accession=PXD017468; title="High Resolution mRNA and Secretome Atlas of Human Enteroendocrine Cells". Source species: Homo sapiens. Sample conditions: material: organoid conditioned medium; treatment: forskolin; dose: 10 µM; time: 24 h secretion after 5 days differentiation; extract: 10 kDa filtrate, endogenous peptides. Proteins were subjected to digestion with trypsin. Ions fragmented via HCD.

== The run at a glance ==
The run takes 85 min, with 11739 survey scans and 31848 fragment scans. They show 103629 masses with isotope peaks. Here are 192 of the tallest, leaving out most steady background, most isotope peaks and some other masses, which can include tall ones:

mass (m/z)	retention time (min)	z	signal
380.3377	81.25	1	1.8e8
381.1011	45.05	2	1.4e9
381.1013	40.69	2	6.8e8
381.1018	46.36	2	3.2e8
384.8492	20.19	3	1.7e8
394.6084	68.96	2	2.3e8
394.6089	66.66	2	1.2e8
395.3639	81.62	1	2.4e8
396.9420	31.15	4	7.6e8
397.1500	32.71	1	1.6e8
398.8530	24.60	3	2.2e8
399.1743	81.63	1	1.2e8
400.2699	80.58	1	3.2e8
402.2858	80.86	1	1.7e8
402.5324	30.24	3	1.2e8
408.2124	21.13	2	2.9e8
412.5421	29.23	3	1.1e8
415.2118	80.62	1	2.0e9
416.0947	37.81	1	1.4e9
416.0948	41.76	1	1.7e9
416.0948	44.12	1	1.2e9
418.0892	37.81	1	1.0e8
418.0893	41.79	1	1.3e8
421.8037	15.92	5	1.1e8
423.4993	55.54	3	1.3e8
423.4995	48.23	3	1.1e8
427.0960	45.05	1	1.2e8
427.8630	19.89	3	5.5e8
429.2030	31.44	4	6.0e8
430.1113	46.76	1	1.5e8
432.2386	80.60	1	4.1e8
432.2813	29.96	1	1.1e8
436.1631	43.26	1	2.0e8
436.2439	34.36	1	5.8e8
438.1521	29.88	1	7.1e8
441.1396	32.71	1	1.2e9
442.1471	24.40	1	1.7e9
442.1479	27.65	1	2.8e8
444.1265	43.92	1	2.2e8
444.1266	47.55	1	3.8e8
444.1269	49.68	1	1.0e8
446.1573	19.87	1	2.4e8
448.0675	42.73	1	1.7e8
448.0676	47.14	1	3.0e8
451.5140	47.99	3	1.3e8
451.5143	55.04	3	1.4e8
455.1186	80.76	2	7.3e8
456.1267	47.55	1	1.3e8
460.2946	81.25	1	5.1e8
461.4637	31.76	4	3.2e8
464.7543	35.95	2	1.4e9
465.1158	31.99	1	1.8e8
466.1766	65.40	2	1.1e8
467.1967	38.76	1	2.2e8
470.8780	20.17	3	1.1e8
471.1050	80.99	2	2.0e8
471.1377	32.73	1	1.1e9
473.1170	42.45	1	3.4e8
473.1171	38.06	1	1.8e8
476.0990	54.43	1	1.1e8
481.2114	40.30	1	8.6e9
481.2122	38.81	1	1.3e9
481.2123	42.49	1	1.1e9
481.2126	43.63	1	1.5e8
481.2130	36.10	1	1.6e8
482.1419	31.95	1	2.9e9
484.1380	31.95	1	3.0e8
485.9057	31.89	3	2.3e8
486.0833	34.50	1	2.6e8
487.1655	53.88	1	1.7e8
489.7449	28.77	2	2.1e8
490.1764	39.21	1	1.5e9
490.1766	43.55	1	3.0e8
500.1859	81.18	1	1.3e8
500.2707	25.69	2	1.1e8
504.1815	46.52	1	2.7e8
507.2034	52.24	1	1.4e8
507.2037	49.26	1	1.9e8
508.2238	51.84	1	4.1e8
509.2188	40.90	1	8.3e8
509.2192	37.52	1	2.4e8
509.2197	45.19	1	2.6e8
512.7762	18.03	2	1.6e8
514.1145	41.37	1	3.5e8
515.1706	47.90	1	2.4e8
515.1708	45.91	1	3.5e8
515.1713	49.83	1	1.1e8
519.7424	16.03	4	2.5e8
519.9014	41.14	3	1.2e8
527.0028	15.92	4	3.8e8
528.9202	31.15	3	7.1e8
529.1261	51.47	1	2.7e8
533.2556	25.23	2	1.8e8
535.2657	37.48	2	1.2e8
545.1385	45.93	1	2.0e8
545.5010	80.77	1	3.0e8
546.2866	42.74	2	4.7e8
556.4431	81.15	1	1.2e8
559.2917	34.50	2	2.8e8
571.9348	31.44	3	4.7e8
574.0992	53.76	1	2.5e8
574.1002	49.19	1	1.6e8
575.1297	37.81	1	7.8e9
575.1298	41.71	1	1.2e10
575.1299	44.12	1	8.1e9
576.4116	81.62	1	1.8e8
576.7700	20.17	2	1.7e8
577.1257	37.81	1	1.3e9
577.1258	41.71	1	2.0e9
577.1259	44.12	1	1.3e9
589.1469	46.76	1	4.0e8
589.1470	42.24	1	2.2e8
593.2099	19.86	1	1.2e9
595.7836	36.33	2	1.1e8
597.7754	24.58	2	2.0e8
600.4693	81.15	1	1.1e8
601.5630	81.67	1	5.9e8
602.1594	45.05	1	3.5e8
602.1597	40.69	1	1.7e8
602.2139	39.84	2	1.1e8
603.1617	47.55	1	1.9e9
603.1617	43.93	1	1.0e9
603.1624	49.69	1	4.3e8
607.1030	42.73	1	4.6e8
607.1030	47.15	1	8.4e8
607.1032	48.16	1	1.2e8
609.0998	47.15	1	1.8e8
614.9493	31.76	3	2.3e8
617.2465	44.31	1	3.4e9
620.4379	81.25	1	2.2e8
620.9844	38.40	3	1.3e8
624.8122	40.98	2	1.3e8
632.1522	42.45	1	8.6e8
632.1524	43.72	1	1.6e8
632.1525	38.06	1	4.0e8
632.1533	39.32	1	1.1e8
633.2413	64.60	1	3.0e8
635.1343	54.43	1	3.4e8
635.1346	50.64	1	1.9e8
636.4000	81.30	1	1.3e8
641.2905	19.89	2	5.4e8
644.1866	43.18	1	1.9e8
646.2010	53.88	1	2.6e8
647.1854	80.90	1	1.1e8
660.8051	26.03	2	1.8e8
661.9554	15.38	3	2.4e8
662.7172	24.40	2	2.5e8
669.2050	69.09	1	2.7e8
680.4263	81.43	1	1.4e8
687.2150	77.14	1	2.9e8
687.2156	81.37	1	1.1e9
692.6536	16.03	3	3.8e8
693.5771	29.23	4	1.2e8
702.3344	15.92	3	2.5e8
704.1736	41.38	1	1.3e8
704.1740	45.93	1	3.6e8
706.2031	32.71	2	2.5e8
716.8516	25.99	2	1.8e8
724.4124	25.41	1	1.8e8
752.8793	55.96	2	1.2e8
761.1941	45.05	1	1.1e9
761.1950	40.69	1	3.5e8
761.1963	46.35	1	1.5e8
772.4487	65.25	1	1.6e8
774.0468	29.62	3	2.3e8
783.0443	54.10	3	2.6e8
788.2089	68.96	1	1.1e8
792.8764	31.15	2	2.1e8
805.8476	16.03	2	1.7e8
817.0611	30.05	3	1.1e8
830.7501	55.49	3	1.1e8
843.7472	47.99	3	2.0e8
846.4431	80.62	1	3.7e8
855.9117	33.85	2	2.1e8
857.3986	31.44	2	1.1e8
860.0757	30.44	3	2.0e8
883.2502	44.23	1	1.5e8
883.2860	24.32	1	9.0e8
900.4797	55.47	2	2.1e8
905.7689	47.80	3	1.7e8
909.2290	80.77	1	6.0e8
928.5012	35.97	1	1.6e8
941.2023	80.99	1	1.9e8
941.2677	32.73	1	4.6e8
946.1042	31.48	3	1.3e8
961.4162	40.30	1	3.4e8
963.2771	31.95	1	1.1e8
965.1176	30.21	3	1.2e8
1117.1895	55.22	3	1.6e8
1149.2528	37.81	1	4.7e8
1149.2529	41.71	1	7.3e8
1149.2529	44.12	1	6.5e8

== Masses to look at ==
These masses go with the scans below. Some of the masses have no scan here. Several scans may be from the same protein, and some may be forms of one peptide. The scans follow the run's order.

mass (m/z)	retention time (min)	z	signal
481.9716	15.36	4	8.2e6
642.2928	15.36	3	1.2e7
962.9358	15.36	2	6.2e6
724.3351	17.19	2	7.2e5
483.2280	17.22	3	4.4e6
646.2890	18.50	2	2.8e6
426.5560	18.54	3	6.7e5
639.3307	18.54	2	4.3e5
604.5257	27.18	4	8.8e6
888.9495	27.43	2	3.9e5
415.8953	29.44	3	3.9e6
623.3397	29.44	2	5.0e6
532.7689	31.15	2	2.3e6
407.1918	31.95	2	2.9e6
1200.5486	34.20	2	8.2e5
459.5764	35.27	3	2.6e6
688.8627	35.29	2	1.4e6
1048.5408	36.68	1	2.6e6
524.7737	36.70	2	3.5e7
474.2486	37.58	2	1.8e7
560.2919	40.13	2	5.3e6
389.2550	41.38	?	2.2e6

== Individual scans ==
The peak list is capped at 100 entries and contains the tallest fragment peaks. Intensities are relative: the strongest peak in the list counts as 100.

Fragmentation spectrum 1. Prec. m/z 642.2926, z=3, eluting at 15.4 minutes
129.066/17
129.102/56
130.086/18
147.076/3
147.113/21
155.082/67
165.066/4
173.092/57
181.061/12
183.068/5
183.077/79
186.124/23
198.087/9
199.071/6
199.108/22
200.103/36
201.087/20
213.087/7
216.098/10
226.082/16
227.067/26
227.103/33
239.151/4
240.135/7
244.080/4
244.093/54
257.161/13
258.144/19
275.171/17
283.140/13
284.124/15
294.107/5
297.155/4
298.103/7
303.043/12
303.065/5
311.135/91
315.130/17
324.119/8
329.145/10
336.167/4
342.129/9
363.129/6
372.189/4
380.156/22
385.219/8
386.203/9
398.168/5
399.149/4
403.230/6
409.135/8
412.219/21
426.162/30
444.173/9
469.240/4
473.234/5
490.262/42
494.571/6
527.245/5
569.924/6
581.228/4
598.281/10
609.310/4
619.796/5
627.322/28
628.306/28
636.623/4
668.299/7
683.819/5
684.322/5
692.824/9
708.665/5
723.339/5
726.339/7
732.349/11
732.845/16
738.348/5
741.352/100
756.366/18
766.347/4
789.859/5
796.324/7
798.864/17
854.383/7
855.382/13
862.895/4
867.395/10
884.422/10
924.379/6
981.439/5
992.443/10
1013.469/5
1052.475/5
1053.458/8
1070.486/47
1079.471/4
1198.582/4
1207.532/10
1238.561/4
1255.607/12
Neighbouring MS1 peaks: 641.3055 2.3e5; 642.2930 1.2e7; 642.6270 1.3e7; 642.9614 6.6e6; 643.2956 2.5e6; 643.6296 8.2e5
Proposed sequence: EAQDPEGKGEQEHSQQK (prob. 99%)
Protein: Chromogranin-A (CHGA, P10645)
Peak annotations:
m/z 129.102: y1-H2O
m/z 130.086: y1-NH3
m/z 147.113: y1
m/z 173.092: a2
m/z 183.077: b2-H2O
m/z 186.124: internal GK
m/z 198.087: internal SQ-H2O
m/z 199.108: internal PE-CO
m/z 200.103: internal AQ
m/z 201.087: b2
m/z 213.087: internal DP
m/z 216.098: internal SQ
m/z 227.103: internal PE
m/z 244.093: internal QD
m/z 257.161: y2-H2O
m/z 258.144: y2-NH3
m/z 275.171: y2
m/z 284.124: internal PEG
m/z 311.135: b3-H2O
m/z 315.130: internal AQD
m/z 324.119: internal DPE-H2O
m/z 329.145: b3
m/z 342.129: internal DPE
m/z 372.189: internal EGKG
m/z 385.219: y3-H2O
m/z 386.203: y3-NH3
m/z 399.149: internal DPEG
m/z 403.230: y3
m/z 412.219: internal PEGK
m/z 426.162: b4-H2O
m/z 444.173: b4
m/z 469.240: internal PEGKG
m/z 473.234: y4-NH3
m/z 490.262: y4
m/z 598.281: internal PEGKGE
m/z 609.310: y5-H2O
m/z 619.796: y11-NH3^2
m/z 627.322: y5
m/z 628.306: y11^2
m/z 636.623: precursor-NH3^3
m/z 683.819: y12-H2O^2
m/z 684.322: y12-H2O^2+i
m/z 692.824: y12^2
m/z 732.349: y13-H2O^2
m/z 732.845: y13-NH3^2
m/z 738.348: y6-H2O
m/z 741.352: y13^2
m/z 756.366: y6
m/z 789.859: y14-H2O^2
m/z 798.864: y14^2
m/z 854.383: y15-NH3^2
m/z 855.382: b8
m/z 862.895: y15^2
m/z 867.395: y7-NH3
m/z 884.422: y7
m/z 1013.469: y8
m/z 1052.475: y9-H2O
m/z 1053.458: y9-NH3
m/z 1070.486: y9
m/z 1198.582: y10
m/z 1255.607: y11

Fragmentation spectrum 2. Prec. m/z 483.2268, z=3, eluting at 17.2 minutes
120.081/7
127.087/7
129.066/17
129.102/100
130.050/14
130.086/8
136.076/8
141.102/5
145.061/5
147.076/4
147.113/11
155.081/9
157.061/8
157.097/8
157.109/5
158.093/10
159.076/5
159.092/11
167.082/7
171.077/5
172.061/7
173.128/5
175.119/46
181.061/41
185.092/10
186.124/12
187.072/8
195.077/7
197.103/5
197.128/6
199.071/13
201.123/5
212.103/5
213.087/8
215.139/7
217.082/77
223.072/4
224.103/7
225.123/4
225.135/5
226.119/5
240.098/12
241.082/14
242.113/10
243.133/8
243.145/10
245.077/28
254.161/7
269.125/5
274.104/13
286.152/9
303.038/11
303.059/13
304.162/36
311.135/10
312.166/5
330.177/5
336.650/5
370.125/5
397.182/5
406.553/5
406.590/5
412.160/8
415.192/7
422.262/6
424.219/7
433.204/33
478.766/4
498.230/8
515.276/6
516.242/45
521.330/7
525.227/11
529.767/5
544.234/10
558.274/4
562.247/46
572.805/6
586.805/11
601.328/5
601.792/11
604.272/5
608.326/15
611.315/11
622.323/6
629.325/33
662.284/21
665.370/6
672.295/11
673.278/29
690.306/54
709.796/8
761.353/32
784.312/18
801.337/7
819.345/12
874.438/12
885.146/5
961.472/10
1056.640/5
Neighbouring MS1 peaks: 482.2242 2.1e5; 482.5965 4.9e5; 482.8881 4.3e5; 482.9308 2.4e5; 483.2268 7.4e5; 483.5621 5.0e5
Proposed sequence: GGKSGELEQEEER (prob. 99%)
Protein: Chromogranin-A (CHGA, P10645)
Peak annotations:
m/z 157.109: y1-H2O
m/z 158.093: y1-NH3
m/z 175.119: y1
m/z 225.135: b3-H2O
m/z 226.119: b3-NH3
m/z 243.145: b3
m/z 274.104: internal SGE
m/z 286.152: y2-H2O
m/z 304.162: y2
m/z 312.166: b4-H2O
m/z 330.177: b4
m/z 336.650: y5-H2O^2
m/z 415.192: y3-H2O
m/z 433.204: y3
m/z 498.230: b6-H2O
m/z 516.242: b6
m/z 544.234: y4-H2O
m/z 562.247: y4
m/z 601.328: a7
m/z 611.315: b7-H2O
m/z 629.325: b7
m/z 672.295: y5-H2O
m/z 673.278: y5-NH3
m/z 690.306: y5
m/z 801.337: y6-H2O
m/z 819.345: y6

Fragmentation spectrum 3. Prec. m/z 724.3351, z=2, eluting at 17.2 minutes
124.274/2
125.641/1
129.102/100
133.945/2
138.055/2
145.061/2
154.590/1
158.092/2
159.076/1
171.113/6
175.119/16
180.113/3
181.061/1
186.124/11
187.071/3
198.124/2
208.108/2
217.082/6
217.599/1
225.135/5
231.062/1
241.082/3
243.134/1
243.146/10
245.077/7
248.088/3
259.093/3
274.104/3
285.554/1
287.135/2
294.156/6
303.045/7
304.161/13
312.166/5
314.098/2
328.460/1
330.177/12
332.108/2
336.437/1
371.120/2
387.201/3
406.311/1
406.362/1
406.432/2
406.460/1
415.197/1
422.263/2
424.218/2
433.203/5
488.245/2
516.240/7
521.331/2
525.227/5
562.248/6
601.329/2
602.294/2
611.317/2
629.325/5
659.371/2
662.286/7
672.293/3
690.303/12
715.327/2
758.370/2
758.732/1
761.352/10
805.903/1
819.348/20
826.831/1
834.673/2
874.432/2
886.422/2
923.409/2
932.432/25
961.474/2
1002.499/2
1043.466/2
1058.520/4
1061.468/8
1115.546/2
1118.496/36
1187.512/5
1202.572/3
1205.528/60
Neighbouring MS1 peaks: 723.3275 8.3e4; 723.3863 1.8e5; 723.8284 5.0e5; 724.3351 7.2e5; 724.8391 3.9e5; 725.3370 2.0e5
The same neutral mass as scan 2, at another charge and at about the same time. Shared peaks include that scan's b6, b7, y1, y2, y3, y4, y5 and y6.
Proposed sequence: GGKSGELEQEEER (prob. 90%)
Protein: Chromogranin-A (CHGA, P10645)
Peak annotations:
m/z 145.061: internal SG
m/z 158.092: y1-NH3
m/z 159.076: internal GE-CO
m/z 175.119: y1
m/z 186.124: internal GK
m/z 187.071: internal GE
m/z 225.135: b3-H2O
m/z 241.082: internal EE-H2O
m/z 243.134: internal EL
m/z 243.146: b3
m/z 259.093: internal EE
m/z 274.104: internal SGE
m/z 287.135: y2-NH3
m/z 304.161: y2
m/z 312.166: b4-H2O
m/z 330.177: b4
m/z 387.201: b5
m/z 415.197: y3-H2O
m/z 433.203: y3
m/z 488.245: a6
m/z 516.240: b6
m/z 562.248: y4
m/z 601.329: a7
m/z 611.317: b7-H2O
m/z 629.325: b7
m/z 672.293: y5-H2O
m/z 690.303: y5
m/z 715.327: precursor-H2O^2
m/z 758.370: b8
m/z 819.348: y6
m/z 886.422: b9
m/z 932.432: y7
m/z 1043.466: y8-H2O
m/z 1061.468: y8
m/z 1118.496: y9
m/z 1187.512: y10-H2O
m/z 1205.528: y10

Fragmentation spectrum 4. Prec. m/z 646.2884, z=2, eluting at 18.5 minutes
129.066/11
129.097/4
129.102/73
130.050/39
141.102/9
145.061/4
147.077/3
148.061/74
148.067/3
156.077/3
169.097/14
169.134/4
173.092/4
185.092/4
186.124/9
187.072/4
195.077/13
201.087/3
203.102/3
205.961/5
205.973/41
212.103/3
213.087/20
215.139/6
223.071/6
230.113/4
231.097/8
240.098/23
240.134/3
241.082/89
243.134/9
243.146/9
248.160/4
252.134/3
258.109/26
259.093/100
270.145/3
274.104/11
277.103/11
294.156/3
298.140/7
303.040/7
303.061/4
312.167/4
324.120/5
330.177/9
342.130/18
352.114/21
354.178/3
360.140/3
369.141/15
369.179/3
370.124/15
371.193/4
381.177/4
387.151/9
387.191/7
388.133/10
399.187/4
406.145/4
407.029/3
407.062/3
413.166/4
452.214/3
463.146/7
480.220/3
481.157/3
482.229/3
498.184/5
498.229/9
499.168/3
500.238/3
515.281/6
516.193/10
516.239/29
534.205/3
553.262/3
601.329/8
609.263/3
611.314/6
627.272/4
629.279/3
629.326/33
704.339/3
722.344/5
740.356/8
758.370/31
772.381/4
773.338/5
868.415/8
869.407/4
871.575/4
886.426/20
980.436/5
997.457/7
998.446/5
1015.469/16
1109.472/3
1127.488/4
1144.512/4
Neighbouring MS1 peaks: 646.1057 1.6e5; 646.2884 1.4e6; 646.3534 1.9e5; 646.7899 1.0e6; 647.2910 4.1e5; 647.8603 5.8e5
Against scan 3, this peptide measures about 156.09 Da lighter. Shared peaks include that scan's b3, b4, b6, b7, b8 and b9. Moved by the same mass: that scan's y3 to 277.103 (y2 here), y4 to 406.145 (y3 here), y5 to 534.205 (y4 here).
Proposed sequence: GGKSGELEQEEE (prob. 99%)
Protein: Chromogranin-A (CHGA, P10645)
Peak annotations:
m/z 130.050: y1-H2O
m/z 145.061: internal SG
m/z 148.061: y1
m/z 186.124: internal GK
m/z 187.072: internal GE
m/z 215.139: internal EL-CO
m/z 230.113: internal EQ-CO
m/z 240.098: internal EQ-H2O
m/z 243.134: internal EL
m/z 243.146: b3
m/z 258.109: internal EQ
m/z 259.093: y2-H2O
m/z 274.104: internal SGE
m/z 277.103: y2
m/z 312.167: b4-H2O
m/z 330.177: b4
m/z 369.141: internal EQE-H2O
m/z 371.193: internal LEQ
m/z 387.151: internal EQE
m/z 388.133: y3-H2O
m/z 406.145: y3
m/z 498.229: b6-H2O
m/z 500.238: internal ELEQ
m/z 516.193: y4-H2O
m/z 516.239: b6
m/z 534.205: y4
m/z 601.329: a7
m/z 609.263: y11-NH3^2
m/z 611.314: b7-H2O
m/z 629.326: b7
m/z 740.356: b8-H2O
m/z 758.370: b8
m/z 868.415: b9-H2O
m/z 869.407: b9-NH3
m/z 886.426: b9
m/z 997.457: b10-H2O
m/z 998.446: b10-NH3
m/z 1015.469: b10
m/z 1127.488: b11-NH3
m/z 1144.512: b11

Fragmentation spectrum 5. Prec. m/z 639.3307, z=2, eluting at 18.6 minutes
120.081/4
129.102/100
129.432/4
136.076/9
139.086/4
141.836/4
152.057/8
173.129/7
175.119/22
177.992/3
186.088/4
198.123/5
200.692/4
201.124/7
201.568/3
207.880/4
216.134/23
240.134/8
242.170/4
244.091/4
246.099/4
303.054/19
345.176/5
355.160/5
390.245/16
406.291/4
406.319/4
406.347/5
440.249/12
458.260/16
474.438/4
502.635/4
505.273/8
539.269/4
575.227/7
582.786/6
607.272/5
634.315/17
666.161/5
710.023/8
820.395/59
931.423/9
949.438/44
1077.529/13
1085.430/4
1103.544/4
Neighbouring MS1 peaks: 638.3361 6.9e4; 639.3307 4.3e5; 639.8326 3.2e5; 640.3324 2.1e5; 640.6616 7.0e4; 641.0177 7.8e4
Proposed sequence: LSKEWEDSKR (prob. 99%)
Protein: Chromogranin-A (CHGA, P10645)
Peak annotations:
m/z 173.129: a2
m/z 175.119: y1
m/z 198.123: internal SK-H2O
m/z 201.124: b2
m/z 216.134: internal SK
m/z 345.176: internal SKE
m/z 390.245: y3
m/z 440.249: b4-H2O
m/z 458.260: b4
m/z 505.273: y4
m/z 539.269: y8^2
m/z 582.786: y9^2
m/z 634.315: y5
m/z 820.395: y6
m/z 931.423: y7-H2O
m/z 949.438: y7
m/z 1077.529: y8
m/z 1103.544: b9

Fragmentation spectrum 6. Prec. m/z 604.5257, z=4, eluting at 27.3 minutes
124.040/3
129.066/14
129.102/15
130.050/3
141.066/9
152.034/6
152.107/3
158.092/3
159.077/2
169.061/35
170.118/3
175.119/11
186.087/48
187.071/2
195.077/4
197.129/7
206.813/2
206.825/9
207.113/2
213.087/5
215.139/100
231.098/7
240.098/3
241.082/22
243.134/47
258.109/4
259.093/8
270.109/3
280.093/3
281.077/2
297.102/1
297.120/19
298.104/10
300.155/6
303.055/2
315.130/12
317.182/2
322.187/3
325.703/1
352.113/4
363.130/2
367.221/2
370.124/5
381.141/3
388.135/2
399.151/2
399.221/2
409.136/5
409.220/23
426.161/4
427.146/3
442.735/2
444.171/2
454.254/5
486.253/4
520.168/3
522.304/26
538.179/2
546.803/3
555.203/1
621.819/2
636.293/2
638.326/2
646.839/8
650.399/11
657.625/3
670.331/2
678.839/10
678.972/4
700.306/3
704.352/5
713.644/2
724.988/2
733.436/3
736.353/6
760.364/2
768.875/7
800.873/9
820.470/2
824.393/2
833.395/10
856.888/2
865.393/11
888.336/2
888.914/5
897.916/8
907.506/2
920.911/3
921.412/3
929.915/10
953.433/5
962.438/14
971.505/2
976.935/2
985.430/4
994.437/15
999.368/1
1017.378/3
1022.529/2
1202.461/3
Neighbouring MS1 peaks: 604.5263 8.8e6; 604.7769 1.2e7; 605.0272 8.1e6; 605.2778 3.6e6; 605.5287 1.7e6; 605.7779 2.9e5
Proposed sequence: LEGQEEEEDNRDSSM(ox)KLSFR (prob. 99%)
Protein: Chromogranin-A (CHGA, P10645)
Peak annotations:
m/z 158.092: y1-NH3
m/z 159.077: internal EG-CO
m/z 169.061: internal EG-H2O
m/z 175.119: y1
m/z 186.087: internal GQ
m/z 187.071: internal EG
m/z 215.139: a2
m/z 231.098: internal EE-CO
m/z 240.098: internal QE-H2O
m/z 241.082: internal EE-H2O
m/z 243.134: b2
m/z 258.109: internal QE
m/z 259.093: internal EE
m/z 297.120: internal EGQ-H2O
m/z 300.155: b3
m/z 315.130: internal EGQ
m/z 322.187: y2
m/z 325.703: y5^2
m/z 367.221: y6-CH4SO^2
m/z 370.124: internal EEE-H2O
m/z 388.135: internal EEE
m/z 399.221: y6^2
m/z 409.220: y3
m/z 442.735: y7^2
m/z 444.171: internal EGQE
m/z 454.254: y8-CH4SO^2
m/z 486.253: y8^2
m/z 522.304: y4
m/z 621.819: y10^2
m/z 646.839: y11-CH4SO^2
m/z 650.399: y5
m/z 670.331: y11-NH3^2
m/z 678.839: y11^2
m/z 704.352: y12-CH4SO^2
m/z 724.988: y18^3
m/z 733.436: y6-CH4SO
m/z 736.353: y12^2
m/z 768.875: y13-CH4SO^2
m/z 800.873: y13^2
m/z 820.470: y7-CH4SO
m/z 833.395: y14-CH4SO^2
m/z 856.888: y14-NH3^2
m/z 865.393: y14^2
m/z 897.916: y15-CH4SO^2
m/z 907.506: y8-CH4SO
m/z 920.911: y15-H2O^2
m/z 921.412: y15-NH3^2
m/z 929.915: y15^2
m/z 962.438: y16-CH4SO^2
m/z 971.505: y8
m/z 985.430: y16-H2O^2
m/z 994.437: y16^2
m/z 1022.529: y9-CH4SO

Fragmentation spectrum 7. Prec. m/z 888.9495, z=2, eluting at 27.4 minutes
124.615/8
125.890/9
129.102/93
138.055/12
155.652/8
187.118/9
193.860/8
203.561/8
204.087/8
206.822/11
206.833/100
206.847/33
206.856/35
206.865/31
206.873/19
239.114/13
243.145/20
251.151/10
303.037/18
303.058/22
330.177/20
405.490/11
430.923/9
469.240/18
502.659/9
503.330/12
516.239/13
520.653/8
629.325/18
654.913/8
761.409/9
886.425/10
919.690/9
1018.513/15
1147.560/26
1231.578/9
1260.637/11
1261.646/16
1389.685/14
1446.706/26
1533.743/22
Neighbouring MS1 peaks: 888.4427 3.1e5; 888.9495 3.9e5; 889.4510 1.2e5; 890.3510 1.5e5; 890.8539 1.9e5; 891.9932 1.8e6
Proposed sequence: GGKSGELEQEEERLSK with an M+1 precursor (prob. 99%)
Protein: Chromogranin-A (CHGA, P10645)
Peak annotations:
m/z 129.102: y1-H2O
m/z 243.145: b3
m/z 330.177: b4
m/z 503.330: y4
m/z 516.239: b6
m/z 629.325: b7
m/z 761.409: y6
m/z 886.425: b9
m/z 1018.513: y8
m/z 1147.560: y9
m/z 1260.637: y10
m/z 1261.646: y10+i
m/z 1389.685: y11
m/z 1446.706: y12
m/z 1533.743: y13

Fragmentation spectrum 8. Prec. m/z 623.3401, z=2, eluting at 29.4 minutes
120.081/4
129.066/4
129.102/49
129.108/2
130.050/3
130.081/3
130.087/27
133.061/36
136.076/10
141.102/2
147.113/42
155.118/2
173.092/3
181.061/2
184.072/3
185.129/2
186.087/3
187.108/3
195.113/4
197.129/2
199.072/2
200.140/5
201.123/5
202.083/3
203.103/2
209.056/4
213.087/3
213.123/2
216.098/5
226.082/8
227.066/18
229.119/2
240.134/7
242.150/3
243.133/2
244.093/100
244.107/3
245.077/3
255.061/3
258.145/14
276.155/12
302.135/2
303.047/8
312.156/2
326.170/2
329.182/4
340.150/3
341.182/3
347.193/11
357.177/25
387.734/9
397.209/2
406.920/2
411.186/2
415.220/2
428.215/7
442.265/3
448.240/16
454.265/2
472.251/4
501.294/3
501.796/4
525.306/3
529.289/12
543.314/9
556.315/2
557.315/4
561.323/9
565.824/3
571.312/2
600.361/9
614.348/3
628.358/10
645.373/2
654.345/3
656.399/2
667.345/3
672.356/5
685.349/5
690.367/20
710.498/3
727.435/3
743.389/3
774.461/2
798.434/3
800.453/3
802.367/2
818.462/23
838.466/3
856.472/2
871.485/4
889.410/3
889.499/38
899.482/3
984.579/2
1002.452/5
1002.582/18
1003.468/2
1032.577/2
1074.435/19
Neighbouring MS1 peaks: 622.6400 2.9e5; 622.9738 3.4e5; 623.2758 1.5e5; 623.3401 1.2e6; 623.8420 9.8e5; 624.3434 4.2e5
Proposed sequence: DQLAKELTAEK (prob. 99%)
Protein: Chromogranin-A (CHGA, P10645)
Peak annotations:
m/z 129.102: y1-H2O
m/z 130.087: y1-NH3
m/z 147.113: y1
m/z 173.092: internal TA
m/z 185.129: internal LA
m/z 200.140: internal AK
m/z 216.098: a2
m/z 226.082: b2-H2O
m/z 227.066: b2-NH3
m/z 242.150: internal QL
m/z 243.133: internal EL
m/z 244.093: b2
m/z 258.145: y2-H2O
m/z 276.155: y2
m/z 302.135: internal TAE
m/z 329.182: a3
m/z 340.150: b3-NH3
m/z 347.193: y3
m/z 357.177: b3
m/z 411.186: b4-NH3
m/z 415.220: internal ELTA
m/z 428.215: b4
m/z 442.265: internal LAKE
m/z 448.240: y4
m/z 501.796: y9^2
m/z 543.314: y5-H2O
m/z 556.315: b5
m/z 557.315: y10-NH3^2
m/z 561.323: y5
m/z 565.824: y10^2
m/z 667.345: b6-H2O
m/z 672.356: y6-H2O
m/z 685.349: b6
m/z 690.367: y6
m/z 798.434: b7
m/z 800.453: y7-H2O
m/z 818.462: y7
m/z 871.485: y8-H2O
m/z 889.499: y8
m/z 899.482: b8
m/z 984.579: y9-H2O
m/z 1002.582: y9

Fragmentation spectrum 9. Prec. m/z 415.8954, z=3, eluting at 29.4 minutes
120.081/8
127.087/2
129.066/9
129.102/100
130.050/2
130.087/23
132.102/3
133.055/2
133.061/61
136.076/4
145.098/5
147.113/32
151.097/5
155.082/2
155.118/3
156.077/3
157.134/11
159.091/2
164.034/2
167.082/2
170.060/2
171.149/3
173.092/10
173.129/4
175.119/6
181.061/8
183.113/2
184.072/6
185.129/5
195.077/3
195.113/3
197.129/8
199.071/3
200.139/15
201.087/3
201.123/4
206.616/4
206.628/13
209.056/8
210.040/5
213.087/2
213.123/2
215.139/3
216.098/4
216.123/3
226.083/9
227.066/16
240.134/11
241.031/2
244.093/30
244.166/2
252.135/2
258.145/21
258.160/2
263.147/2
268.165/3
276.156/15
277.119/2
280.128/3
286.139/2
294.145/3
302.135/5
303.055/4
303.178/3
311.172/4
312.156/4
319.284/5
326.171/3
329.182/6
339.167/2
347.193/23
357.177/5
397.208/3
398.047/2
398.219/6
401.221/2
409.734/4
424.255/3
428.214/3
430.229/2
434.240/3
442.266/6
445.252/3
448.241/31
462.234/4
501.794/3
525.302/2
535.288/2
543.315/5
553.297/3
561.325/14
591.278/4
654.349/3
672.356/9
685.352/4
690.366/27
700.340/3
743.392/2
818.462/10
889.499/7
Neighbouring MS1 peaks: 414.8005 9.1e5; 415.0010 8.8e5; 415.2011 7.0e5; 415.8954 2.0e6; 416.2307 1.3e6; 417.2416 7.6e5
The same neutral mass as scan 8, at another charge and at about the same time. Recurring here: scan 8's y2, y3, y4, y5, y6, y7, y8 and y9^2.
Proposed sequence: DQLAKELTAEK (prob. 99%)
Protein: Chromogranin-A (CHGA, P10645)
Peak annotations:
m/z 129.102: y1-H2O
m/z 130.087: y1-NH3
m/z 145.098: internal TA-CO
m/z 147.113: y1
m/z 155.082: internal TA-H2O
m/z 157.134: internal LA-CO
m/z 173.092: internal TA
m/z 185.129: internal LA
m/z 197.129: internal LT-H2O
m/z 200.139: internal AK
m/z 201.087: internal AE
m/z 215.139: internal LT
m/z 216.098: a2
m/z 226.083: b2-H2O
m/z 227.066: b2-NH3
m/z 244.093: b2
m/z 258.145: y2-H2O
m/z 276.156: y2
m/z 302.135: internal TAE
m/z 329.182: a3
m/z 339.167: b3-H2O
m/z 347.193: y3
m/z 357.177: b3
m/z 401.221: y7-NH3^2
m/z 409.734: y7^2
m/z 428.214: b4
m/z 430.229: y4-H2O
m/z 442.266: internal LAKE
m/z 445.252: y8^2
m/z 448.241: y4
m/z 501.794: y9^2
m/z 543.315: y5-H2O
m/z 561.325: y5
m/z 672.356: y6-H2O
m/z 685.352: b6
m/z 690.366: y6
m/z 818.462: y7
m/z 889.499: y8

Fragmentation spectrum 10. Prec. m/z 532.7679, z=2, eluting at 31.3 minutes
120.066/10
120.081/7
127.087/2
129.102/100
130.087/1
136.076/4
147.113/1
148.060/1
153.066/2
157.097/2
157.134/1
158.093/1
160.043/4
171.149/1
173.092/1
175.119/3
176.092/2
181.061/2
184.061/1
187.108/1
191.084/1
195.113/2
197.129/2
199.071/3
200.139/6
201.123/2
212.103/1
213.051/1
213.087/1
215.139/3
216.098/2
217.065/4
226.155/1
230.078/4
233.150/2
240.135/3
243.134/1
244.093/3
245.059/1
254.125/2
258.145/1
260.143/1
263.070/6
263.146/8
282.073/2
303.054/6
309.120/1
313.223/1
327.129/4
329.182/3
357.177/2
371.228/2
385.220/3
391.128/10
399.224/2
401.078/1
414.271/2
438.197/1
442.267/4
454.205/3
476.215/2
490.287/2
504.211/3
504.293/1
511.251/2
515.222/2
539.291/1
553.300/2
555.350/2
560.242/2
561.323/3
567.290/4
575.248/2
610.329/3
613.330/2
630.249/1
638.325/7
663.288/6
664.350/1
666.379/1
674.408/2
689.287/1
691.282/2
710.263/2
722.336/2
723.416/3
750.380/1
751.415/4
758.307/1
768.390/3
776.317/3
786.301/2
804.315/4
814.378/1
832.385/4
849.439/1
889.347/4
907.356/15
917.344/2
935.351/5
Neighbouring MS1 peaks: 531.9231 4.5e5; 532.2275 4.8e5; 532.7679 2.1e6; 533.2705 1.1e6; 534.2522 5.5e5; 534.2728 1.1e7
Proposed sequence: M(ox)DQLAKELT (prob. 70%)
Protein: Chromogranin-A (CHGA, P10645), if the peptide is right
Peak annotations:
m/z 120.066: y1
m/z 199.071: b2-CH4SO
m/z 215.139: y2-H2O
m/z 233.150: y2
m/z 245.059: b2-H2O
m/z 263.070: b2
m/z 327.129: b3-CH4SO
m/z 391.128: b3
m/z 476.215: a4
m/z 490.287: y4
m/z 504.211: b4
m/z 511.251: b5-CH4SO
m/z 561.323: y5
m/z 575.248: b5
m/z 674.408: y6
m/z 768.390: b7-CH4SO
m/z 814.378: b7-H2O
m/z 832.385: b7

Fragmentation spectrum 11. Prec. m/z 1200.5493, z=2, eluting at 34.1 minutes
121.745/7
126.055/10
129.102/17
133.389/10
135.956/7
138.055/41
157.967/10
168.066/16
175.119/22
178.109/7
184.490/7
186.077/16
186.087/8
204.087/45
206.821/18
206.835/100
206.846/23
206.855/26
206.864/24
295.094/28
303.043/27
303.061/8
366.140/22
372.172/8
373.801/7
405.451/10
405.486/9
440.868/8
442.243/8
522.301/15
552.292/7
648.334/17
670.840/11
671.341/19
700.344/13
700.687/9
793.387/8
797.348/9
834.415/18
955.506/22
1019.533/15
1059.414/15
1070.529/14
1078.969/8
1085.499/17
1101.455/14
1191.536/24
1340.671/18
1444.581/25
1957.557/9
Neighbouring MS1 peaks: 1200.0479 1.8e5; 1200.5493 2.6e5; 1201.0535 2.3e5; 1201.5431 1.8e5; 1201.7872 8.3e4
Proposed sequence: LEGQEEEEDNRDSSMKLSFR with an M+1 precursor (prob. 90%)
Protein: Chromogranin-A (CHGA, P10645)
Peak annotations:
m/z 175.119: y1
m/z 522.301: y4
m/z 670.840: y11^2
m/z 671.341: y11^2+i
m/z 955.506: y8
m/z 1059.414: b9
m/z 1070.529: y9
m/z 1078.969: y18^2
m/z 1191.536: precursor-NH3^2
m/z 1340.671: y11
m/z 1444.581: b12

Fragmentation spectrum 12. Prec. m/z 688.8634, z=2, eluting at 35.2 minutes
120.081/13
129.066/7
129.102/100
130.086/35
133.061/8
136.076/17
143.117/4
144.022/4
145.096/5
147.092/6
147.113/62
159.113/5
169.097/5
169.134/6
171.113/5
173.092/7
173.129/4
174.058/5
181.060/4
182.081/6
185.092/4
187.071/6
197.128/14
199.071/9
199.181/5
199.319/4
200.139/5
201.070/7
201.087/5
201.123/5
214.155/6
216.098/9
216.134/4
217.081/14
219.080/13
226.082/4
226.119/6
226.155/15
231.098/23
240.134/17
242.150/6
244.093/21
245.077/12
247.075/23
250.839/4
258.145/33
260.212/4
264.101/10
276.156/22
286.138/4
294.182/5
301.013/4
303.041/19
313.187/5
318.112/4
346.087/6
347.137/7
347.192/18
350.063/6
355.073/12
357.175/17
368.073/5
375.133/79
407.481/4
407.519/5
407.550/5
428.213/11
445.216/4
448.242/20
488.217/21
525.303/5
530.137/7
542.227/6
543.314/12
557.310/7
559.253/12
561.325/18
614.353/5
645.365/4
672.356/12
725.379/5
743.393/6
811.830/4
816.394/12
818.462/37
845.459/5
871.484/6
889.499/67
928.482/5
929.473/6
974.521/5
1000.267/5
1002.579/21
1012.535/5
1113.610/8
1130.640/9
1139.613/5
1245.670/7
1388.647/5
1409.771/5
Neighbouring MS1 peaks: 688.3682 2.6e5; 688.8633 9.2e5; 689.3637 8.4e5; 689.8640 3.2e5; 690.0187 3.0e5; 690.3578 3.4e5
Compared with scan 8, the neutral mass is about 131.05 Da heavier. The peaks in common include that scan's y1, y2, y3, y4, y5, y7, y8 and y9. Shifted by that mass: that scan's b2 to 375.133 (b3 here), b3 to 488.217 (b4 here), b4 to 559.253 (b5 here), b6 to 816.394 (b7 here), b7 to 929.473 (b8 here).
Proposed sequence: MDQLAKELTAEK (prob. 99%)
Protein: Chromogranin-A (CHGA, P10645)
Peak annotations:
m/z 129.102: y1-H2O
m/z 130.086: y1-NH3
m/z 145.096: internal TA-CO
m/z 147.113: y1
m/z 173.092: internal TA
m/z 200.139: internal AK
m/z 201.087: internal AE
m/z 214.155: internal QL-CO
m/z 216.098: internal DQ-CO
m/z 219.080: a2
m/z 242.150: internal QL
m/z 244.093: internal DQ
m/z 247.075: b2
m/z 258.145: y2-H2O
m/z 276.156: y2
m/z 313.187: internal QLA
m/z 347.137: a3
m/z 347.192: y3
m/z 357.175: internal DQL
m/z 375.133: b3
m/z 428.213: internal DQLA
m/z 448.242: y4
m/z 488.217: b4
m/z 542.227: b5-NH3
m/z 543.314: y5-H2O
m/z 557.310: y10-NH3^2
m/z 559.253: b5
m/z 561.325: y5
m/z 672.356: y6-H2O
m/z 816.394: b7
m/z 818.462: y7
m/z 871.484: y8-H2O
m/z 889.499: y8
m/z 929.473: b8
m/z 1002.579: y9
m/z 1113.610: y10-NH3
m/z 1130.640: y10
m/z 1245.670: y11

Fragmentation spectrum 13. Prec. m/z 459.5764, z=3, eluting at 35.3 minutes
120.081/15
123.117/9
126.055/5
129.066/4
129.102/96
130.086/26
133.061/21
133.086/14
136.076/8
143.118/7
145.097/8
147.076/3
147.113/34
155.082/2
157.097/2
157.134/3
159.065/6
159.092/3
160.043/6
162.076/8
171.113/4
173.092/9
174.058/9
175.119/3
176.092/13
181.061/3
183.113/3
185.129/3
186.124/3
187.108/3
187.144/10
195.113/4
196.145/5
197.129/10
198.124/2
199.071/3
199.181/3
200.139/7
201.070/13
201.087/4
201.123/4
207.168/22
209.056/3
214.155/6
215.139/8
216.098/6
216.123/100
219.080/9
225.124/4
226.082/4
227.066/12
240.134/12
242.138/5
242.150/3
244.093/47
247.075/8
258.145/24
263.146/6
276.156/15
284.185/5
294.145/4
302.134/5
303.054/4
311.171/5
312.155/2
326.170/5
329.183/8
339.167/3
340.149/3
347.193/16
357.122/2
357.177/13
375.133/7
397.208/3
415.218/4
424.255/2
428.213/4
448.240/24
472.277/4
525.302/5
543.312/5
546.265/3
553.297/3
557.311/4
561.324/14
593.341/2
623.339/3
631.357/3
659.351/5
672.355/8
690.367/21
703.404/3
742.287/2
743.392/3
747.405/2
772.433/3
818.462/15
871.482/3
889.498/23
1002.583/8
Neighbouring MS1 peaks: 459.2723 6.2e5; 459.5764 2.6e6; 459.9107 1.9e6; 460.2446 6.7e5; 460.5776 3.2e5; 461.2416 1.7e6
The same neutral mass as scan 12, in a different charge state and at about the same time. The peaks in common include scan 12's y1, y2, y3, y4, y5, y7, y8 and y9.
Proposed sequence: MDQLAKELTAEK (prob. 99%)
Protein: Chromogranin-A (CHGA, P10645)
Peak annotations:
m/z 129.102: y1-H2O
m/z 130.086: y1-NH3
m/z 147.113: y1
m/z 219.080: a2
m/z 247.075: b2
m/z 258.145: y2-H2O
m/z 276.156: y2
m/z 302.134: internal TAE
m/z 329.183: y3-H2O
m/z 347.193: y3
m/z 357.122: b3-H2O
m/z 357.177: internal DQL
m/z 375.133: b3
m/z 415.218: internal ELTA
m/z 428.213: internal DQLA
m/z 448.240: y4
m/z 472.277: internal KELT
m/z 543.312: y5-H2O
m/z 557.311: y10-NH3^2
m/z 561.324: y5
m/z 623.339: y11^2
m/z 672.355: y6-H2O
m/z 690.367: y6
m/z 818.462: y7
m/z 871.482: y8-H2O
m/z 889.498: y8
m/z 1002.583: y9

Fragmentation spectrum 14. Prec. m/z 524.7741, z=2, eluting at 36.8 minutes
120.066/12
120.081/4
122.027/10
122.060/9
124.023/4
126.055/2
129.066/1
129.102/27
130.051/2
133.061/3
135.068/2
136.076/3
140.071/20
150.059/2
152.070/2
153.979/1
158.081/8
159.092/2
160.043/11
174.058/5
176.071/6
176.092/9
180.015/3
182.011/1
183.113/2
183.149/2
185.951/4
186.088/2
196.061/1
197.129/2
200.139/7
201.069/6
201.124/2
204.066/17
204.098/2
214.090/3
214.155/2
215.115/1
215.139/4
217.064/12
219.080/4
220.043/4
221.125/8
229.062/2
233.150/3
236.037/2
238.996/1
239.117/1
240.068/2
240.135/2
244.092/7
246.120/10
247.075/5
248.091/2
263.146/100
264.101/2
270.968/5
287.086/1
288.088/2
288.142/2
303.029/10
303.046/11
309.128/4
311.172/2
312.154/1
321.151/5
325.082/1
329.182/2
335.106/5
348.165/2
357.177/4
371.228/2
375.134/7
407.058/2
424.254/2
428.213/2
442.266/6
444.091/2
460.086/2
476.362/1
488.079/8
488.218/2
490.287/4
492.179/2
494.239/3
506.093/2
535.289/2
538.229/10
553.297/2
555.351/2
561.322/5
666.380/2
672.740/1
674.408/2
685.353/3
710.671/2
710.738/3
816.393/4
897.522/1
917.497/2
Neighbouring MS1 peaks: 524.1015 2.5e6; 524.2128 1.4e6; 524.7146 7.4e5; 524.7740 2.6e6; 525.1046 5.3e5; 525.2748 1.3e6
Compared with scan 13, the neutral mass is about 328.17 Da lighter. Recurring here: scan 13's b2 and b3. Moved by the same mass: scan 13's y4 to 120.066 (y1 here), y5 to 233.150 (y2 here), y7 to 490.287 (y4 here), y8 to 561.322 (y5 here), y9 to 674.408 (y6 here).
Proposed sequence: MDQLAKELT (prob. 90%)
Protein: Chromogranin-A (CHGA, P10645)
Peak annotations:
m/z 120.066: y1
m/z 215.139: y2-H2O
m/z 219.080: a2
m/z 229.062: b2-H2O
m/z 233.150: y2
m/z 247.075: b2
m/z 375.134: b3
m/z 488.218: b4
m/z 490.287: y4
m/z 561.322: y5
m/z 674.408: y6
m/z 816.393: b7
m/z 917.497: y8

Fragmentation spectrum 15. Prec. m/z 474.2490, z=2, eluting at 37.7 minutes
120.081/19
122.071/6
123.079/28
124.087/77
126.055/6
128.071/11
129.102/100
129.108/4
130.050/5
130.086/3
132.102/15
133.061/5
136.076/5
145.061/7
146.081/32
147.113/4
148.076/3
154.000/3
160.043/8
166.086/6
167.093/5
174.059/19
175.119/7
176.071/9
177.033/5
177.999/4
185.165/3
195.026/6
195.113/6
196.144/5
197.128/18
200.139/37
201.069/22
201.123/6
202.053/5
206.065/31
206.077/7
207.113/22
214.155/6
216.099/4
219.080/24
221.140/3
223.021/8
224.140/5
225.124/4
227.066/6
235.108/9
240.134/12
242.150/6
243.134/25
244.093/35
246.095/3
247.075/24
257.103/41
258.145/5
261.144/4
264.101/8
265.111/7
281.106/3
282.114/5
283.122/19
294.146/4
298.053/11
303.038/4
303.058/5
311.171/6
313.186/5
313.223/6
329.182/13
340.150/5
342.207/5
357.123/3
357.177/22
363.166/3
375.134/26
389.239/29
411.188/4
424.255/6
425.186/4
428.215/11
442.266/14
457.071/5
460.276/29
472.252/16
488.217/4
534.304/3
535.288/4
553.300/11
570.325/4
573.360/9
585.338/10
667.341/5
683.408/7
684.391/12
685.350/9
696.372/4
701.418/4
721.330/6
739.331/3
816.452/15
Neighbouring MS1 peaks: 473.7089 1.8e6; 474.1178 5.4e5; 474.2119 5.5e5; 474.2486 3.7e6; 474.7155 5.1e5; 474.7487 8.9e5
Compared with scan 14, this peptide measures about 101.05 Da lighter. Recurring here: scan 14's b2, b3 and b4. Moved by the same mass: that scan's y2 to 132.102 (y1 here), y4 to 389.239 (y3 here), y5 to 460.276 (y4 here), y6 to 573.360 (y5 here), y8 to 816.452 (y7 here).
Proposed sequence: MDQLAKEL (prob. 99%)
Protein: Chromogranin-A (CHGA, P10645)
Peak annotations:
m/z 132.102: y1
m/z 219.080: a2
m/z 243.134: y2-H2O
m/z 247.075: b2
m/z 261.144: y2
m/z 311.171: internal AKE-H2O
m/z 313.186: internal QLA
m/z 313.223: internal LAK
m/z 329.182: internal AKE
m/z 342.207: y6-H2O^2
m/z 357.123: b3-H2O
m/z 357.177: internal DQL
m/z 375.134: b3
m/z 389.239: y3
m/z 428.215: internal DQLA
m/z 442.266: y4-H2O
m/z 460.276: y4
m/z 488.217: b4
m/z 573.360: y5
m/z 683.408: y6-H2O
m/z 684.391: y6-NH3
m/z 701.418: y6
m/z 816.452: y7

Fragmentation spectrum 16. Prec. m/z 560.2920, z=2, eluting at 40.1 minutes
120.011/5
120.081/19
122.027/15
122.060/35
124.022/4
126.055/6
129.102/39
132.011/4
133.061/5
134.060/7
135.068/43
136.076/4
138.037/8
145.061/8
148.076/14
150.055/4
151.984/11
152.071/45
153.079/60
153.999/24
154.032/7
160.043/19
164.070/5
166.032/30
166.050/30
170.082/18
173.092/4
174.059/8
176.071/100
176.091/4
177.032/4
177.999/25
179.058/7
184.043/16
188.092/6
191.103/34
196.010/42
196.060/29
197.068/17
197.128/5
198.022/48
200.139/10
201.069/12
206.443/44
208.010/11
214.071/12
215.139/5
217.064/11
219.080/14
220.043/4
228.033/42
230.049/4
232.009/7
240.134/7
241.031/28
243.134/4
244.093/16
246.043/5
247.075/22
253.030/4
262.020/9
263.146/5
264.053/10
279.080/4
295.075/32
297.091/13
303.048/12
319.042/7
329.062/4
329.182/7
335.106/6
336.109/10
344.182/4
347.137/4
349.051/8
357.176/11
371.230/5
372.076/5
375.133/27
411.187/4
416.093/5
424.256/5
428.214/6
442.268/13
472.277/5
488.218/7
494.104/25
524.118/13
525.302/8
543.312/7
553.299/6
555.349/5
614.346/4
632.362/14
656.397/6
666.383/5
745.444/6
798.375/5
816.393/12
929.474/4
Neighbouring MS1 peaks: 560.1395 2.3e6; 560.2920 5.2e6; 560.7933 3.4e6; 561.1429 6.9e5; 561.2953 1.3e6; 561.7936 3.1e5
Compared with scan 14, the neutral mass is about 71.04 Da heavier. The peaks in common include scan 14's b2, b3, b4 and b7. Shifted by that mass: that scan's y1 to 191.103 (y2 here), y5 to 632.362 (y6 here), y6 to 745.444 (y7 here).
Proposed sequence: MDQLAKELTA (prob. 80%)
Protein: Chromogranin-A (CHGA, P10645), if the peptide is right
Peak annotations:
m/z 173.092: y2-H2O
m/z 191.103: y2
m/z 219.080: a2
m/z 247.075: b2
m/z 344.182: b6^2
m/z 347.137: a3
m/z 375.133: b3
m/z 488.218: b4
m/z 543.312: y5-H2O
m/z 614.346: y6-H2O
m/z 632.362: y6
m/z 745.444: y7
m/z 798.375: b7-H2O
m/z 816.393: b7
m/z 929.474: b8

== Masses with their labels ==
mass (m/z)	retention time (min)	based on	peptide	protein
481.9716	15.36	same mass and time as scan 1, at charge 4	EAQDPEGKGEQEHSQQK	CHGA
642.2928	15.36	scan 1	EAQDPEGKGEQEHSQQK	CHGA
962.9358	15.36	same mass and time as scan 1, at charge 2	EAQDPEGKGEQEHSQQK	CHGA
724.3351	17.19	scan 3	GGKSGELEQEEER	CHGA
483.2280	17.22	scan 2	GGKSGELEQEEER	CHGA
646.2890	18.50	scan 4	GGKSGELEQEEE	CHGA
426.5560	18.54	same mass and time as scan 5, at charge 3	LSKEWEDSKR	CHGA
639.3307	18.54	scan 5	LSKEWEDSKR	CHGA
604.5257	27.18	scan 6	LEGQEEEEDNRDSSM(ox)KLSFR	CHGA
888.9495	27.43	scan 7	GGKSGELEQEEERLSK with an M+1 precursor	CHGA
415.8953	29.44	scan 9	DQLAKELTAEK	CHGA
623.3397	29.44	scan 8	DQLAKELTAEK	CHGA
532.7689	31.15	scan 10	M(ox)DQLAKELT (uncertain)	CHGA, if the peptide is right
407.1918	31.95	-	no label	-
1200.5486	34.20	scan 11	LEGQEEEEDNRDSSMKLSFR with an M+1 precursor	CHGA
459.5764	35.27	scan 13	MDQLAKELTAEK	CHGA
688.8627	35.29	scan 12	MDQLAKELTAEK	CHGA
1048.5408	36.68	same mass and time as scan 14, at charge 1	MDQLAKELT	CHGA
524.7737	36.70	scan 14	MDQLAKELT	CHGA
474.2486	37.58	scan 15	MDQLAKEL	CHGA
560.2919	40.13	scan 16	MDQLAKELTA (uncertain)	CHGA, if the peptide is right
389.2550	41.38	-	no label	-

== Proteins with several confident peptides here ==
- Scans 1, 2, 3, 4, 5, 6, 7, 8, 9, 11, 12, 13, 14 and 15: 10 peptides of Chromogranin-A (CHGA, P10645). These scans cover residues 287-303, 319-341, 345-356 and 358-377 of its 457 residues. Scans 10 and 16 may belong here too.